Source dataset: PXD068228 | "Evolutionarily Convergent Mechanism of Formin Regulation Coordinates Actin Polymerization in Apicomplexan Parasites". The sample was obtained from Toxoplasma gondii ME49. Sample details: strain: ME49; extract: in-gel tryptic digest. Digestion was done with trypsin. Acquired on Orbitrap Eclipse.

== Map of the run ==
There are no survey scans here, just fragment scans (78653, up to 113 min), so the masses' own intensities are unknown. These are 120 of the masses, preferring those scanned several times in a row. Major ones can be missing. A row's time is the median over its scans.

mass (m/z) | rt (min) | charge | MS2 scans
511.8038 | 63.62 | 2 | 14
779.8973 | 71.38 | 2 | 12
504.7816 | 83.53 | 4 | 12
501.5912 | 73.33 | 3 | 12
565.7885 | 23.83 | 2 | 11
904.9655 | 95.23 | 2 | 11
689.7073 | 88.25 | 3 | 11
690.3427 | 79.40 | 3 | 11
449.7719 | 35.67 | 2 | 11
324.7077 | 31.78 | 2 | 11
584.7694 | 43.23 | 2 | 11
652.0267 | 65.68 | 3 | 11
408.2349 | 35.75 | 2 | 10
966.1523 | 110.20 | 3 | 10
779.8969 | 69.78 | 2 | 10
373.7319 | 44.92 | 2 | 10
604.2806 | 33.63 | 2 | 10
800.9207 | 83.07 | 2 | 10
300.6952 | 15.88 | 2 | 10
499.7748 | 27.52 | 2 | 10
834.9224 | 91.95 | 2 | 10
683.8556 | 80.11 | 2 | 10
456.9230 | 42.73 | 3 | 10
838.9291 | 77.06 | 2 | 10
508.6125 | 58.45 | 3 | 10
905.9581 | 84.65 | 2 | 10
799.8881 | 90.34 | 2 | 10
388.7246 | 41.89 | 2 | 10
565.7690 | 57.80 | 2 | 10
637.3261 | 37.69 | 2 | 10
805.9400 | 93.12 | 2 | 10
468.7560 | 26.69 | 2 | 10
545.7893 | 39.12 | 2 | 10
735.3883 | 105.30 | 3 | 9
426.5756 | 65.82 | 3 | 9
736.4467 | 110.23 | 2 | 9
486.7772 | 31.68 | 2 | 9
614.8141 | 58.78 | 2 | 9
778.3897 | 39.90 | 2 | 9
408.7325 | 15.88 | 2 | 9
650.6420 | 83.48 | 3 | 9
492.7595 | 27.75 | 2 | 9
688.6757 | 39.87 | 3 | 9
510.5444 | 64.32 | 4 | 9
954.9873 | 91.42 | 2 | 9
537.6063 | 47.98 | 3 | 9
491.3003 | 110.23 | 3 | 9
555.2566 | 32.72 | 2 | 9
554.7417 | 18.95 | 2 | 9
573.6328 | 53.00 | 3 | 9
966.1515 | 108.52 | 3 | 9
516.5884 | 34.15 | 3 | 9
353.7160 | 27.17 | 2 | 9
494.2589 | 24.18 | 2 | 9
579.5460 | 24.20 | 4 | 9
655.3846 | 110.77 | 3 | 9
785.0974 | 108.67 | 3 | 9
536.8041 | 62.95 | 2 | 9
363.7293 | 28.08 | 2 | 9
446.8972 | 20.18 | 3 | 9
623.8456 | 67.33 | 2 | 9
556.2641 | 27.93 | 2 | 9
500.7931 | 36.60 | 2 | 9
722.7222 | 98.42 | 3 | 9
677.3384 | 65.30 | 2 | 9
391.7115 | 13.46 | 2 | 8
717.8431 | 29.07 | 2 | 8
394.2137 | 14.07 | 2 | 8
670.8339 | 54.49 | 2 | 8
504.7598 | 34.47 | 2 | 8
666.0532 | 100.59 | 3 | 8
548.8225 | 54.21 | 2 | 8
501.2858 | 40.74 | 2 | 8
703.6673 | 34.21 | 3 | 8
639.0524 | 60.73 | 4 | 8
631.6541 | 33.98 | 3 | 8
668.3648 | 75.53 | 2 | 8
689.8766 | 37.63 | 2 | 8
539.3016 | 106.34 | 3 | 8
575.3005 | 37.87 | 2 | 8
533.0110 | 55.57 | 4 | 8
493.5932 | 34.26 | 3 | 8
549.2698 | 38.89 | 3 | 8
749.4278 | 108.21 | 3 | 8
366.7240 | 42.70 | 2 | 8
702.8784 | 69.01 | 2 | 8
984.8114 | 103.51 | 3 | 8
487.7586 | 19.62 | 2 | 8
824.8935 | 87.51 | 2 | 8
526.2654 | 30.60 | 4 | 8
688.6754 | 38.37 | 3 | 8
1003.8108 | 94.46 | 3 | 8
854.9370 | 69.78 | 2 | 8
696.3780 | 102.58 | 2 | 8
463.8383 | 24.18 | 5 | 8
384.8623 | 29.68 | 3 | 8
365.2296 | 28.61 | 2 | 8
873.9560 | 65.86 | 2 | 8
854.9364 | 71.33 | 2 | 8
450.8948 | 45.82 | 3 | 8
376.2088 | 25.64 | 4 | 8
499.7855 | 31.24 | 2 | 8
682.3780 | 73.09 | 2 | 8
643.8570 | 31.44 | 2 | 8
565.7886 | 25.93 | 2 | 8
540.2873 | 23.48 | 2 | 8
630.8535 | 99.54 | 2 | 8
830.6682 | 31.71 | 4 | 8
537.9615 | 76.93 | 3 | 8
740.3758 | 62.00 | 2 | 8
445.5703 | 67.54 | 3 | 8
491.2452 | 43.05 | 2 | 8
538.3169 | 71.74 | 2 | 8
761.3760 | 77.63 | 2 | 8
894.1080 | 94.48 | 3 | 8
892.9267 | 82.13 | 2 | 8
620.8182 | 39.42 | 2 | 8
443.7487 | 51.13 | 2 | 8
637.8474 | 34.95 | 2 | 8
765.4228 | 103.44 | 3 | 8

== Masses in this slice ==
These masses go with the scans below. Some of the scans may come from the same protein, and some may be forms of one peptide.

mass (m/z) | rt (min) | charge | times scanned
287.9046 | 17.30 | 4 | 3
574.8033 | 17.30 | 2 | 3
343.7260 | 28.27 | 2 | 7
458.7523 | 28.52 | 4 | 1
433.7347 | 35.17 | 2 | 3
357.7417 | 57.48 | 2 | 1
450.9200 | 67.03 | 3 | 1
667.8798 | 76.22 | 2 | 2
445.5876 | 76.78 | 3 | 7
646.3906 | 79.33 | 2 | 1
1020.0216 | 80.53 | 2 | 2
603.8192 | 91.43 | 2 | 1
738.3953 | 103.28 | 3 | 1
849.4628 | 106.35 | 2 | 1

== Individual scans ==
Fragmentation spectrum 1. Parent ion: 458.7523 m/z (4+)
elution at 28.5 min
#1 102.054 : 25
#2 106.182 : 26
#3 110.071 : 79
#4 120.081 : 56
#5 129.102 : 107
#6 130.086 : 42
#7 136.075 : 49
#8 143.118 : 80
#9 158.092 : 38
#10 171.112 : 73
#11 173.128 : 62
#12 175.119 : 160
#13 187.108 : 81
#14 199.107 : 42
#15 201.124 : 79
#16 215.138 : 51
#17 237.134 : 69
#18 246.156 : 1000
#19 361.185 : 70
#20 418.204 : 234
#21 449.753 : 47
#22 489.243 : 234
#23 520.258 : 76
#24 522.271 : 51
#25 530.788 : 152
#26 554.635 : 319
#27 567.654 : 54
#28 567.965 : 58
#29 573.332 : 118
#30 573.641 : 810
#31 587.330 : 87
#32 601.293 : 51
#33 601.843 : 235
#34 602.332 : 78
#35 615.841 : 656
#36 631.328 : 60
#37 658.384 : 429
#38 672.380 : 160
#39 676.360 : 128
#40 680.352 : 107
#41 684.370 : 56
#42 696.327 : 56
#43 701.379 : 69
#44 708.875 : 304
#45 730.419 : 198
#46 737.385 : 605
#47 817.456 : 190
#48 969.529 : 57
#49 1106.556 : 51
Putative IDs: {"LGPGRPERPAAAGLAGDAR": 0.99}
Source protein: Uncharacterized protein (TGME49_226350, S8G5Z4)
Peak assignments:
y2 246.156
y18(3+) 573.641
b13(2+) 615.841
y17(3+) 554.635
y4 418.204
y5 489.243
y1 175.119
b14(2+) 672.380
y14(2+) 676.360
b12(2+) 587.330
a2 143.118
y6 602.332
b2 171.112
y3 361.185
y11 969.529
y1-17 158.092
E immonium 102.054

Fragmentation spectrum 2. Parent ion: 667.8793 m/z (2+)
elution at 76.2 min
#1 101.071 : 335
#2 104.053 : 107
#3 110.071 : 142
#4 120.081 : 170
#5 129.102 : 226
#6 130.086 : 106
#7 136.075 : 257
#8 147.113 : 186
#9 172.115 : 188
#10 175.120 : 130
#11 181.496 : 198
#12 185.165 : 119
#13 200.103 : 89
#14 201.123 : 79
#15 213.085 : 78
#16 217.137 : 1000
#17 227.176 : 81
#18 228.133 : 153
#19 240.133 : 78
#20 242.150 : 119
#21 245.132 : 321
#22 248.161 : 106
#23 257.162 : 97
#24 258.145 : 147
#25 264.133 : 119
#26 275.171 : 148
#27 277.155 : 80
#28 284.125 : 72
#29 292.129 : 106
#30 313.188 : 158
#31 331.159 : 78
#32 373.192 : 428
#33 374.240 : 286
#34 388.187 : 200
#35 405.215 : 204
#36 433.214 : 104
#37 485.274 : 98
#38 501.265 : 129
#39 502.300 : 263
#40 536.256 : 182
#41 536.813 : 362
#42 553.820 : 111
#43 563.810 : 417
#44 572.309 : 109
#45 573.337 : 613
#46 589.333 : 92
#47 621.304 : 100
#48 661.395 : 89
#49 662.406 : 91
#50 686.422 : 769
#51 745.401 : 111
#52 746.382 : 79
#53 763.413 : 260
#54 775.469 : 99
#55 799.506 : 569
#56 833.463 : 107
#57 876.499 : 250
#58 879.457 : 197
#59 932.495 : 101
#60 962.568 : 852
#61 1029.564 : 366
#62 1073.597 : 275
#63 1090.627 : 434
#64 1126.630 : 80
Putative IDs: {"MIQYLLAQVQK": 0.99}
Source protein: Heat shock protein 90, putative (TGME49_244560, A0A125YHZ8)
Peak assignments:
a2 217.137
y8 962.568
y6 686.422
y5 573.337
y7 799.506
y9 1090.627
b3 373.192
Q immonium 101.071
b2 245.132
y3 374.240
y9-17 1073.597
y4 502.300
Y immonium 136.075
y1-18 129.102
IQY internal 405.215
y1 147.113
b4 536.256
LAQ internal 313.188
QV internal 228.133
y2 275.171
y2-17 258.145
IQ internal 242.150
QY-28 internal 264.133
b6-17 745.401
b7 833.463
M immonium 104.053
QY internal 292.129
y1-17 130.086
y4-17 485.274
y2-18 257.162
AQ internal 200.103
LL internal 227.176
YL internal 277.155

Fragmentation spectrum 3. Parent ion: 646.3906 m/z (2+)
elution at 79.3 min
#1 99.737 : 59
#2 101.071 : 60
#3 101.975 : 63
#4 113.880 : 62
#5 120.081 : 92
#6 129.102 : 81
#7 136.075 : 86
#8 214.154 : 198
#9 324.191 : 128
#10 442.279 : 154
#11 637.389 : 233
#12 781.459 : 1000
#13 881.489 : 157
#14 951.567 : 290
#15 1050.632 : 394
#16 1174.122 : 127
Putative IDs: {"QLVGLPLEPVAR": 0.90}
Source protein: Uncharacterized protein (TGME49_226350, S8G5Z4)
Peak assignments:
y7 781.459
y10 1050.632
y9 951.567
precursor-18(2+) 637.389
a2 214.154
y4 442.279
b3-17 324.191
a1 101.071

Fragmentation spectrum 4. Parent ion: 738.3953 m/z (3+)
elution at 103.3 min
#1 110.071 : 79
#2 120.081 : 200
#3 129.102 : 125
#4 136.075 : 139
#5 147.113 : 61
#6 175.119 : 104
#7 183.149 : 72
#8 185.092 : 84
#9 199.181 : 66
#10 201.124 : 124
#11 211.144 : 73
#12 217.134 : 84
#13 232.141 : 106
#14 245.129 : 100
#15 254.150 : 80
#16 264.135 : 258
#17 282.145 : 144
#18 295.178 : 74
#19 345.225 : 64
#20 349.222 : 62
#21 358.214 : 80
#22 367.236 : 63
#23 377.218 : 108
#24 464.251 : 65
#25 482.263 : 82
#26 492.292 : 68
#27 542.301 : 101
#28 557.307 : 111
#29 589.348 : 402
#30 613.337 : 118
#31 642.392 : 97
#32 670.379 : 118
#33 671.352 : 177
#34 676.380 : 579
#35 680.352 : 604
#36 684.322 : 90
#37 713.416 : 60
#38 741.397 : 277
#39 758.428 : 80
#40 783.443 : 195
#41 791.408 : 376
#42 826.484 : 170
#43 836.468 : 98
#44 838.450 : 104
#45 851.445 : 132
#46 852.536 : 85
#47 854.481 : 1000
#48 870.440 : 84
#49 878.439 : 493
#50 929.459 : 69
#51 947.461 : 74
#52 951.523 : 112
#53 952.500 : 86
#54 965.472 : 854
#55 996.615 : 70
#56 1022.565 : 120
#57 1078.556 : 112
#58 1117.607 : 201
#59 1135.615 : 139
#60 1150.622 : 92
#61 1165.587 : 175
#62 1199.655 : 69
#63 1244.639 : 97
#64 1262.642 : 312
Putative IDs: {"LPSPFLAGAPPSLSSDSPFLGR": 0.99}
Source protein: Uncharacterized protein (TGME49_226350, S8G5Z4)
Peak assignments:
b9 854.481
y9 965.472
y13(2+) 680.352
y6 676.380
y8 878.439
y5 589.348
y7 791.408
y12 1262.642
PSP-18 internal 264.135
b12-18 1117.607
F immonium 120.081
b8 783.443
y13-18(2+) 671.352
y11 1165.587
a9 826.484
PSP internal 282.145
b12 1135.615
SL internal 201.124
PSPFLA internal 613.337
y10 1078.556
b10 951.523
PFLAGA internal 557.307
b4-18 377.218
y2 232.141
y1 175.119
b5 542.301
PF internal 245.129
b9-18 836.468
y12-18 1244.639
PF-28 internal 217.134
PS internal 185.092
PPSLS internal 482.263
PFL internal 358.214
y9-18 947.461
y5(2+) 295.178
b2 211.144
a2 183.149
y4 492.292
y3 345.225

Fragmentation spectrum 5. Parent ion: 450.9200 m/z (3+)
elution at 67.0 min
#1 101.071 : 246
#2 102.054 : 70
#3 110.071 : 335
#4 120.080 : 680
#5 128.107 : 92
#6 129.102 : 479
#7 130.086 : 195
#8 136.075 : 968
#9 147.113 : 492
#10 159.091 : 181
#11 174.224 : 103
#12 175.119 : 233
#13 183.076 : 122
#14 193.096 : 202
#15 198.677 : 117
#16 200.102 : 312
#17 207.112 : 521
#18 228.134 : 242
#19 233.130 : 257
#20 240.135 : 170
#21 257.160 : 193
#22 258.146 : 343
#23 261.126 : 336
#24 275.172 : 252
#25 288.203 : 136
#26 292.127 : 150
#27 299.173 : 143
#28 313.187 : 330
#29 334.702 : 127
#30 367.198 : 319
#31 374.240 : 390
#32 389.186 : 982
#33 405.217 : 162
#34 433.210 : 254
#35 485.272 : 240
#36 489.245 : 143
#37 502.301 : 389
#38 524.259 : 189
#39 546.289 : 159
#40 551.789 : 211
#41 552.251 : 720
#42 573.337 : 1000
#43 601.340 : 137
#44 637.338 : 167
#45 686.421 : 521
Compared with scan 2, this peptide measures about 15.99 Da heavier. The peaks in common include that scan's y1, y2, y3, y4, y5 and y6. Moved by the same mass: that scan's b2 to 261.126, b3 to 389.186, b4 to 552.251.
Putative IDs: {"M(+15.99)IQYLLAQVQK": 0.99}
Source protein: Heat shock protein 90, putative (TGME49_244560, A0A125YHZ8)
Peak assignments:
y5 573.337
b3 389.186
Y immonium 136.075
b4 552.251
y6 686.421
y1 147.113
y1-18 129.102
y3 374.240
y4 502.301
y2-17 258.146
b2 261.126
LAQ internal 313.187
AQ internal 200.102
a2 233.130
y2 275.172
Q immonium 101.071
QV internal 228.134
y4-17 485.272
y1-17 130.086
y2-18 257.160
IQY internal 405.217
QY internal 292.127
AQV internal 299.173

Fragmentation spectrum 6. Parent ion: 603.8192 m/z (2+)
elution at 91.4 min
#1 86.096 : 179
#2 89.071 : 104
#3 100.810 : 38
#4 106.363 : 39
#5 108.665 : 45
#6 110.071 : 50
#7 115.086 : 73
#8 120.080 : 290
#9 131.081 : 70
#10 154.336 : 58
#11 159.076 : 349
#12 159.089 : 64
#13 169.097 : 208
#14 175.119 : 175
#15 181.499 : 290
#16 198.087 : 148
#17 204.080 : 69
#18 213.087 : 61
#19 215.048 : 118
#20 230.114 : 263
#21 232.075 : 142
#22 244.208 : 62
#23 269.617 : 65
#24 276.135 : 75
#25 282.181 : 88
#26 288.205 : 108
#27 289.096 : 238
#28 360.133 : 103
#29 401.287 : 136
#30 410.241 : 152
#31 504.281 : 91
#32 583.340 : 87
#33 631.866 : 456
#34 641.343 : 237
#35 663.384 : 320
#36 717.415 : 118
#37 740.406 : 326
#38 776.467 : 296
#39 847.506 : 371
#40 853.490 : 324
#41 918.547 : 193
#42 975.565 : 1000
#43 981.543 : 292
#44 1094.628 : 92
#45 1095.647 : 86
Putative IDs: {"AC(+57.02)GAALFDLLR": 0.99}
Source protein: Uncharacterized protein (TGME49_226350, S8G5Z4)
Peak assignments:
y9 975.565
y7 847.506
y5 663.384
y6 776.467
F immonium 120.080
b3 289.096
y8 918.547
L/I immonium 86.096
y1 175.119
b2 232.075
y3 401.287
y2 288.205
b4 360.133
a2 204.080
Probable second peptide in the scan: TGAFGLPALQIVHESLR [z=3] - b2 159.076, b3 230.114, y4 504.281, y6 740.406, y7 853.490, y8 981.543, y9 1094.628

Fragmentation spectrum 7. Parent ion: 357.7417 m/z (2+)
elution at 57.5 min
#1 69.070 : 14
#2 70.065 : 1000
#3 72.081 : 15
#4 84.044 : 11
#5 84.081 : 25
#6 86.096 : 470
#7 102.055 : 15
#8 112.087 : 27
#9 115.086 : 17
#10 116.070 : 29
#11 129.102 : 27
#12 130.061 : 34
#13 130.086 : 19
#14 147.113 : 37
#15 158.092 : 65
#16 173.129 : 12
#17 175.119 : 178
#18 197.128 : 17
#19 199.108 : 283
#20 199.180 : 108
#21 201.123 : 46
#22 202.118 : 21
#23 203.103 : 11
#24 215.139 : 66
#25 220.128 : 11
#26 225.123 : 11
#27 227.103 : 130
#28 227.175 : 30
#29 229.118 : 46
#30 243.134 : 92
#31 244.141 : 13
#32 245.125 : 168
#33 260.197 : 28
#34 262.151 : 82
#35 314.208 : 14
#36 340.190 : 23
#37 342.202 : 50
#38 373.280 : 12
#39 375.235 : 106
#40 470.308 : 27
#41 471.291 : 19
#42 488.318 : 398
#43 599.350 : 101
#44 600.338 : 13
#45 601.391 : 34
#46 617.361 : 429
Putative IDs: not identified

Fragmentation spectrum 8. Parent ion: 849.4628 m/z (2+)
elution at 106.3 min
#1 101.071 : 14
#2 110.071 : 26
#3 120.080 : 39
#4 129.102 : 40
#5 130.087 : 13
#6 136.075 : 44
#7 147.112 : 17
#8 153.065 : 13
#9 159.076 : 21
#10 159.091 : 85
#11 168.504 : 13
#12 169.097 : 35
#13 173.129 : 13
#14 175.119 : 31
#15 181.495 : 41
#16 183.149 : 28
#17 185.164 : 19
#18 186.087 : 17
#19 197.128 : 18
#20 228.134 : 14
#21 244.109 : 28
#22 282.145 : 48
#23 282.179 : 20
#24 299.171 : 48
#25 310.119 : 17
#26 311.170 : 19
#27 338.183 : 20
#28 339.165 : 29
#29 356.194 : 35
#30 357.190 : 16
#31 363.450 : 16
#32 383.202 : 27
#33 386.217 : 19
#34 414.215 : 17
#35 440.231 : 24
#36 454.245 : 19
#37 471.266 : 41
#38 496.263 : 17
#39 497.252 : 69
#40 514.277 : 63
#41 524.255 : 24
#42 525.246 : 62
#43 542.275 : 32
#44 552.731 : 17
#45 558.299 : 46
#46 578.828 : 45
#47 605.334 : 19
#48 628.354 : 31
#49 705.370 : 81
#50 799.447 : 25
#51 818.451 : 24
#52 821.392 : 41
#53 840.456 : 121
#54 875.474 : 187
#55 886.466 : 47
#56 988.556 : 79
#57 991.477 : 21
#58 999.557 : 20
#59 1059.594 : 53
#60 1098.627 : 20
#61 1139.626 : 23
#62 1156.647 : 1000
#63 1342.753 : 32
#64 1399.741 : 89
Putative IDs: {"QGLGWPALGLFSPGAAR": 0.99}
Source protein: Uncharacterized protein (TGME49_226350, S8G5Z4)
Peak assignments:
y12 1156.647
y9 875.474
precursor-18(2+) 840.456
y14 1399.741
W immonium 159.091
y7 705.370
y10 988.556
a5 514.277
b5-17 525.246
y11 1059.594
b3-17 282.145
b3 299.171
y6 558.299
y12(2+) 578.828
y5 471.266
F immonium 120.080
PA internal 169.097
b4 356.194
b5 542.275
y1 175.119
b4-17 339.165
GW internal 244.109
b5-18 524.255
y8 818.451
y12-17 1139.626
b4-18 338.183
PAL internal 282.179
y5-17 454.245
GLGW internal 414.215
b2 186.087
y4-17 357.190
a1 101.071
GLG internal 228.134

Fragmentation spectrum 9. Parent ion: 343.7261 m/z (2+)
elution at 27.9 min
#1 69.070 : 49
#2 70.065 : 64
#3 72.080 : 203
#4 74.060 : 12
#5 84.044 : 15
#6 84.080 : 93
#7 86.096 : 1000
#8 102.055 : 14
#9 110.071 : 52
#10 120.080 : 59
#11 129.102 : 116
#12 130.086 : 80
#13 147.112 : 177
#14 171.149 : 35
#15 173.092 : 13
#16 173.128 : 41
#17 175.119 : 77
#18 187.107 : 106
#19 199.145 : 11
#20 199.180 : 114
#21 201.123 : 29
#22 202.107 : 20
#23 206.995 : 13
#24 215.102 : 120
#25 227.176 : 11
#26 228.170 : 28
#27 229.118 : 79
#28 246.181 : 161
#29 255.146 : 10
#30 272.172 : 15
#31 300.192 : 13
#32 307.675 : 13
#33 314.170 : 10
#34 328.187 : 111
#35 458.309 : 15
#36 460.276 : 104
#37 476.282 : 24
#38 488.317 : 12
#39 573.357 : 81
Putative IDs: no reliable match

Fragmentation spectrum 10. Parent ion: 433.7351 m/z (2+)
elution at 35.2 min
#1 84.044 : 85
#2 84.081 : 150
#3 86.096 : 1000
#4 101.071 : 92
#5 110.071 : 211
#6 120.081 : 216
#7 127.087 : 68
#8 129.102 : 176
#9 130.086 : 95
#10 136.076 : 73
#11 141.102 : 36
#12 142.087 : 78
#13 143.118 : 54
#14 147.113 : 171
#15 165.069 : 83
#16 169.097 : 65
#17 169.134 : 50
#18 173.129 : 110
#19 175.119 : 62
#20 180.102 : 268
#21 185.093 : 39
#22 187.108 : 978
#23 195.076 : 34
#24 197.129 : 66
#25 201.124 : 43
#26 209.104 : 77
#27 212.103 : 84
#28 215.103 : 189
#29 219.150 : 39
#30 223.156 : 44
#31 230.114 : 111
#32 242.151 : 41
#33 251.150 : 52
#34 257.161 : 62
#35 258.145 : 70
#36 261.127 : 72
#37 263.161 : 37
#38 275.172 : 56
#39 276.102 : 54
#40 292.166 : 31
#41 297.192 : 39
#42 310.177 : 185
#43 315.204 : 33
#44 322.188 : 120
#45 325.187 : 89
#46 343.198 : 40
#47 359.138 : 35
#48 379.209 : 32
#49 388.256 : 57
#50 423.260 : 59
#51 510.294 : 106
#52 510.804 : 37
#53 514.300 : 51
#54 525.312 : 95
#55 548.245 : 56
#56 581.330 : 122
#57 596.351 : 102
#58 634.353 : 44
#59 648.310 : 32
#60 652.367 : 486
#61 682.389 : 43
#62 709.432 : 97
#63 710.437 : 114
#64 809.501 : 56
Putative IDs: {"DVAASLYK": 0.99}
Source protein: Heat shock protein 90, putative (TGME49_244560, A0A125YHZ8)
Peak assignments:
L/I immonium 86.096
a2 187.108
y6 652.367
b2 215.103
y2 310.177
y1-18 129.102
y1 147.113
K-17 immonium 84.081
y5 581.330
AAS internal 230.114
SL-28 internal 173.129
y4 510.294
y1-17 130.086
AAS-18 internal 212.103
Y immonium 136.076
a3 258.145
y3 423.260
y6-18 634.353
SL internal 201.124
VAA internal 242.151
AASL internal 343.198
y2-18 292.166
Probable second peptide in the scan: IM(+15.99)QTVLAHLQK [z=3] - b2 261.127, y2 275.172, y3 388.256, y4 525.312, y5 596.351, y6 709.432

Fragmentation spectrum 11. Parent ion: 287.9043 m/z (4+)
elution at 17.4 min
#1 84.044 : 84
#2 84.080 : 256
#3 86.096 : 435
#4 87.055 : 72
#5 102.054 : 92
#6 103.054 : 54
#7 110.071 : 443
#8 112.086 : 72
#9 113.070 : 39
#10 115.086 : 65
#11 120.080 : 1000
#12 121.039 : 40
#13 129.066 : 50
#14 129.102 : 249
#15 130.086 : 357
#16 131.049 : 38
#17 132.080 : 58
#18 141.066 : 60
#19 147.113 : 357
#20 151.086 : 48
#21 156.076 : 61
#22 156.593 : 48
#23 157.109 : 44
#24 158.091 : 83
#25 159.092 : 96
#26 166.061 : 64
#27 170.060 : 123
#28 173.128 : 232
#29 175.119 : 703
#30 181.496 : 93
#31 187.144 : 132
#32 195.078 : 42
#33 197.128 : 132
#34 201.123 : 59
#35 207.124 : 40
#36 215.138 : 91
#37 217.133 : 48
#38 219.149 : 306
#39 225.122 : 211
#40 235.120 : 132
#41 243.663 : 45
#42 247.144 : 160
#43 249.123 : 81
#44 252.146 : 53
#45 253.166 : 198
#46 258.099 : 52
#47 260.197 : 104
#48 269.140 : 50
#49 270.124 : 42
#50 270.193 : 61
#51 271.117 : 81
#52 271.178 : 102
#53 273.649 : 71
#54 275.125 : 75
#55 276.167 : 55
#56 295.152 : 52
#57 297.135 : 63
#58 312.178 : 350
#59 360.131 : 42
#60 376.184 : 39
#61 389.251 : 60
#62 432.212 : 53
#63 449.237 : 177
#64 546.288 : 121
Putative IDs: {"VFEINPHHR": 0.99}
Source protein: Heat shock protein 90, putative (TGME49_244560, A0A125YHZ8)
Peak assignments:
F immonium 120.080
y1 175.119
H immonium 110.071
L/I immonium 86.096
y2 312.178
a2 219.149
y3(2+) 225.122
y3 449.237
b2 247.144
PH internal 235.120
y4 546.288
E immonium 102.054
E-18 immonium 84.044
y1-17 158.091
HH internal 275.125
R-17 immonium 112.086
N immonium 87.055
y4(2+) 273.649
y3-17 432.212
y2-17 295.152
y2(2+) 156.593
y1-18 157.109
PH-28 internal 207.124
b3 376.184

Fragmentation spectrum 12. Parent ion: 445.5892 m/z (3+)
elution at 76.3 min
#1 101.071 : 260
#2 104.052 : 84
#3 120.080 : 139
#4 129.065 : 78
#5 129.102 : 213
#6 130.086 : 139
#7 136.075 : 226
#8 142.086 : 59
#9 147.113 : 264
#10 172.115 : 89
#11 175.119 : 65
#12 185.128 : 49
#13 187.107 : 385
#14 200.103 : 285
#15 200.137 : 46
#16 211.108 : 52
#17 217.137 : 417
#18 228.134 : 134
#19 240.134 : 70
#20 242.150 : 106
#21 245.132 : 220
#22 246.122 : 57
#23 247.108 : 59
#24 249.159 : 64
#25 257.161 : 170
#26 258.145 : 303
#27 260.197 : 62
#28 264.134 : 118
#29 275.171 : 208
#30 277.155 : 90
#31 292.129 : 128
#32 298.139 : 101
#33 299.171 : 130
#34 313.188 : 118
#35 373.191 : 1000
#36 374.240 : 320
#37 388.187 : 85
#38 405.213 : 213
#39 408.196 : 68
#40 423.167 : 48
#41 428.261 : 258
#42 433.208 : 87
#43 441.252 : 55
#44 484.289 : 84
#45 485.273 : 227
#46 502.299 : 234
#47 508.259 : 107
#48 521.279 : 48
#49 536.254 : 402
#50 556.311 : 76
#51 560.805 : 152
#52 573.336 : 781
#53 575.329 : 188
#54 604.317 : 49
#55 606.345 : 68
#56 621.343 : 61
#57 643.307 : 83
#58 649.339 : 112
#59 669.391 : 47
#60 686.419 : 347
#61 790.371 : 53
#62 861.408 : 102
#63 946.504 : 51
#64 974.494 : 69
Same neutral mass as scan 2, in a different charge state and at about the same time. The peaks in common include scan 2's b3, b4, y1, y2, y3, y4, y5 and y6.
Putative IDs: {"MIQYLLAQVQK": 0.99}
Source protein: Heat shock protein 90, putative (TGME49_244560, A0A125YHZ8)
Peak assignments:
b3 373.191
y5 573.336
a2 217.137
b4 536.254
y6 686.419
y3 374.240
y2-17 258.145
AQ internal 200.103
y1 147.113
Q immonium 101.071
y4 502.299
y4-17 485.273
Y immonium 136.075
b2 245.132
IQY internal 405.213
y1-18 129.102
y2 275.171
y2-18 257.161
y1-17 130.086
QV internal 228.134
AQV internal 299.171
QY internal 292.129
LAQ internal 313.188
QY-28 internal 264.134
b5 649.339
a4 508.259
IQ internal 242.150
YL internal 277.155
M immonium 104.052
y4-18 484.289
y5-17 556.311
YL-28 internal 249.159
a5 621.343
LA internal 185.128
y6-17 669.391
QV-28 internal 200.137

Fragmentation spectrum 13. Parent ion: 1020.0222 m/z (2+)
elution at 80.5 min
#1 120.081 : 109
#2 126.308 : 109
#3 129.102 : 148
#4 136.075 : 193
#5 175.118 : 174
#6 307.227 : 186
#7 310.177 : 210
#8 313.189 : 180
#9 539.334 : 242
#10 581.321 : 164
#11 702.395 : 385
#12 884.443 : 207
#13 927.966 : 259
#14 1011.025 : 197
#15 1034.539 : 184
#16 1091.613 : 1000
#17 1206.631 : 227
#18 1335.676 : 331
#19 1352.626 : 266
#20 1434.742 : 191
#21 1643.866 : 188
Putative IDs: {"LASGFEVEDPKDVAASLYK": 0.90}
Source protein: Heat shock protein 90, putative (TGME49_244560, A0A125YHZ8)
Peak assignments:
y10 1091.613
y12 1335.676
y17(2+) 927.966
y11 1206.631
y2 310.177
y16(2+) 884.443
precursor-18(2+) 1011.025
Y immonium 136.075
y13 1434.742
y5 581.321
y1-18 129.102
F immonium 120.081

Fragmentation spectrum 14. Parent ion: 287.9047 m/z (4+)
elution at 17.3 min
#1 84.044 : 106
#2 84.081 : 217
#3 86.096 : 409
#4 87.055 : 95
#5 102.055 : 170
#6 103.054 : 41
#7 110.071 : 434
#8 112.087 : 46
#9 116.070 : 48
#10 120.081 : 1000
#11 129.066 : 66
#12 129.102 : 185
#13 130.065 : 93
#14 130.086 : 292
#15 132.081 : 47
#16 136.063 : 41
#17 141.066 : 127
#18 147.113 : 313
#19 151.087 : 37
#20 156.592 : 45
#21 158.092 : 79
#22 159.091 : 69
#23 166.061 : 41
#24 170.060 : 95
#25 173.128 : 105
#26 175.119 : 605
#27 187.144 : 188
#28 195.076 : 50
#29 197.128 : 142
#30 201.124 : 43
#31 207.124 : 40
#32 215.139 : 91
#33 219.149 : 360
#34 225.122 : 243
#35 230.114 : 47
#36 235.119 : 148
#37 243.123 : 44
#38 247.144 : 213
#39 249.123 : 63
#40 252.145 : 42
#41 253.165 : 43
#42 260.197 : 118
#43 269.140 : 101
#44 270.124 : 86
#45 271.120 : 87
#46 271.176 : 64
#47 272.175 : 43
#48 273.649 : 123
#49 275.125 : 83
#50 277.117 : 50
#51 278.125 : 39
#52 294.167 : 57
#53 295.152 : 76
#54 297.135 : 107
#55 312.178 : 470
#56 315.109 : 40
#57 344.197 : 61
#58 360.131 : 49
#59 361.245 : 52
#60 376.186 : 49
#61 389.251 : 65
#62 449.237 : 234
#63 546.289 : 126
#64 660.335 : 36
Same precursor as scan 11 and at about the same time. Recurring here: scan 11's b3, y1, y2, y2(2+), y3, y3(2+), y4 and y4(2+).
Putative IDs: {"VFEINPHHR": 0.99}
Source protein: Heat shock protein 90, putative (TGME49_244560, A0A125YHZ8)
Peak assignments:
F immonium 120.081
y1 175.119
y2 312.178
H immonium 110.071
L/I immonium 86.096
a2 219.149
y3(2+) 225.122
y3 449.237
b2 247.144
E immonium 102.055
PH internal 235.119
y4 546.289
y4(2+) 273.649
E-18 immonium 84.044
N immonium 87.055
HH internal 275.125
y1-17 158.092
y2-17 295.152
FE-28 internal 249.123
y2-18 294.167
FE internal 277.117
b3 376.186
R-17 immonium 112.087
y2(2+) 156.592
PH-28 internal 207.124
y5 660.335

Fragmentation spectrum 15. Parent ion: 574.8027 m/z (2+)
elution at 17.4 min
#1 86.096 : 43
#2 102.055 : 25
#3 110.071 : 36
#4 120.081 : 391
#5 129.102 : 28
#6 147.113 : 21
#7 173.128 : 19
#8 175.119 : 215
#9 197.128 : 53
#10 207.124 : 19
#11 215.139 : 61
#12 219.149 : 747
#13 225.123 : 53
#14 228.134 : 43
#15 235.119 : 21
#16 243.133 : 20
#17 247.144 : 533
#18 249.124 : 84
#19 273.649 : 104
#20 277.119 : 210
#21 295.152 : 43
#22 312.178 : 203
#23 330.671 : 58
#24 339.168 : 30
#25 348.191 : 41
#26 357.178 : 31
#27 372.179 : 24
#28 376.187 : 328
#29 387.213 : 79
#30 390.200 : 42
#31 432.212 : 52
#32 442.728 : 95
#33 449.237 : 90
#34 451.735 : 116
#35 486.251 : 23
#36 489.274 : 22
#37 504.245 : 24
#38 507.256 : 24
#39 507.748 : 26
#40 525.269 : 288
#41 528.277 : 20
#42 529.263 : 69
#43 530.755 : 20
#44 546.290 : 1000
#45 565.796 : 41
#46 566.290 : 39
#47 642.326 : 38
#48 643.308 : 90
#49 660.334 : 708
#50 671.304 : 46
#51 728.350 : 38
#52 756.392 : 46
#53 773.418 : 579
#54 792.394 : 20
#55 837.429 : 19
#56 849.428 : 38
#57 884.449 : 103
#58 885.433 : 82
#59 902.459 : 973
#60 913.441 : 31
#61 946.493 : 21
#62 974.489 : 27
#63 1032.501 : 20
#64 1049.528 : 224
The same neutral mass as scan 14, in a different charge state and at about the same time. Recurring here: scan 14's b2, b3, y1, y2, y3, y4, y4(2+) and y5.
Putative IDs: {"VFEINPHHR": 0.99}
Source protein: Heat shock protein 90, putative (TGME49_244560, A0A125YHZ8)
Peak assignments:
y4 546.290
y7 902.459
a2 219.149
y5 660.334
y6 773.418
b2 247.144
F immonium 120.081
b3 376.187
y8(2+) 525.269
y8 1049.528
y1 175.119
FE internal 277.119
y2 312.178
y7(2+) 451.735
y4(2+) 273.649
y7-18 884.449
y7-18(2+) 442.728
y3 449.237
y5-17 643.308
FE-28 internal 249.124
y7-17 885.433
y6(2+) 387.213
y4-17 529.263
EI-28 internal 215.139
y5(2+) 330.671
EI-18 internal 225.123
y3-17 432.212
y6-17 756.392
IN internal 228.134
L/I immonium 86.096
y2-17 295.152
precursor-18(2+) 565.796
a3 348.191
precursor-17(2+) 566.290
H immonium 110.071
EIN internal 357.178
EIN-18 internal 339.168
b8 974.489
E immonium 102.055
FEIN internal 504.245
PHH internal 372.179
b4 489.274
PH internal 235.119
a8 946.493
EI internal 243.133
y8-17 1032.501
y4-18 528.277
b7 837.429
PH-28 internal 207.124

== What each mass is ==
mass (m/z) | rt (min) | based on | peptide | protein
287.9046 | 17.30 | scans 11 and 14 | VFEINPHHR | Heat shock protein 90, putative (A0A125YHZ8)
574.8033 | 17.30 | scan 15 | VFEINPHHR | Heat shock protein 90, putative (A0A125YHZ8)
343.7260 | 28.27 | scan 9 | unknown | -
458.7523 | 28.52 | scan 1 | LGPGRPERPAAAGLAGDAR | Uncharacterized protein (S8G5Z4)
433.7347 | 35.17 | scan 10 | DVAASLYK | Heat shock protein 90, putative (A0A125YHZ8)
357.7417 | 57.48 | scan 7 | unknown | -
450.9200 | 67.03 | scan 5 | M(+15.99)IQYLLAQVQK | Heat shock protein 90, putative (A0A125YHZ8)
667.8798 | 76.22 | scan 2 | MIQYLLAQVQK | Heat shock protein 90, putative (A0A125YHZ8)
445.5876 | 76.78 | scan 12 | MIQYLLAQVQK | Heat shock protein 90, putative (A0A125YHZ8)
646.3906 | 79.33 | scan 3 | QLVGLPLEPVAR | Uncharacterized protein (S8G5Z4)
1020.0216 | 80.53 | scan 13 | LASGFEVEDPKDVAASLYK | Heat shock protein 90, putative (A0A125YHZ8)
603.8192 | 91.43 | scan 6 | AC(+57.02)GAALFDLLR | Uncharacterized protein (S8G5Z4)
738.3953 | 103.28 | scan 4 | LPSPFLAGAPPSLSSDSPFLGR | Uncharacterized protein (S8G5Z4)
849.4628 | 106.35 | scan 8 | QGLGWPALGLFSPGAAR | Uncharacterized protein (S8G5Z4)

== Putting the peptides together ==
- Scans 1, 3, 4, 6 and 8: 5 peptides of Uncharacterized protein (TGME49_226350, S8G5Z4). These scans cover residues 604-620, 890-900, 975-993, 1213-1224 and 1534-1555 of its 1633 residues.
- Scans 2, 5, 10, 11, 12, 13, 14 and 15: 4 peptides of Heat shock protein 90, putative (TGME49_244560, A0A125YHZ8). These scans cover residues 728-747 and 769-787 of its 847 residues.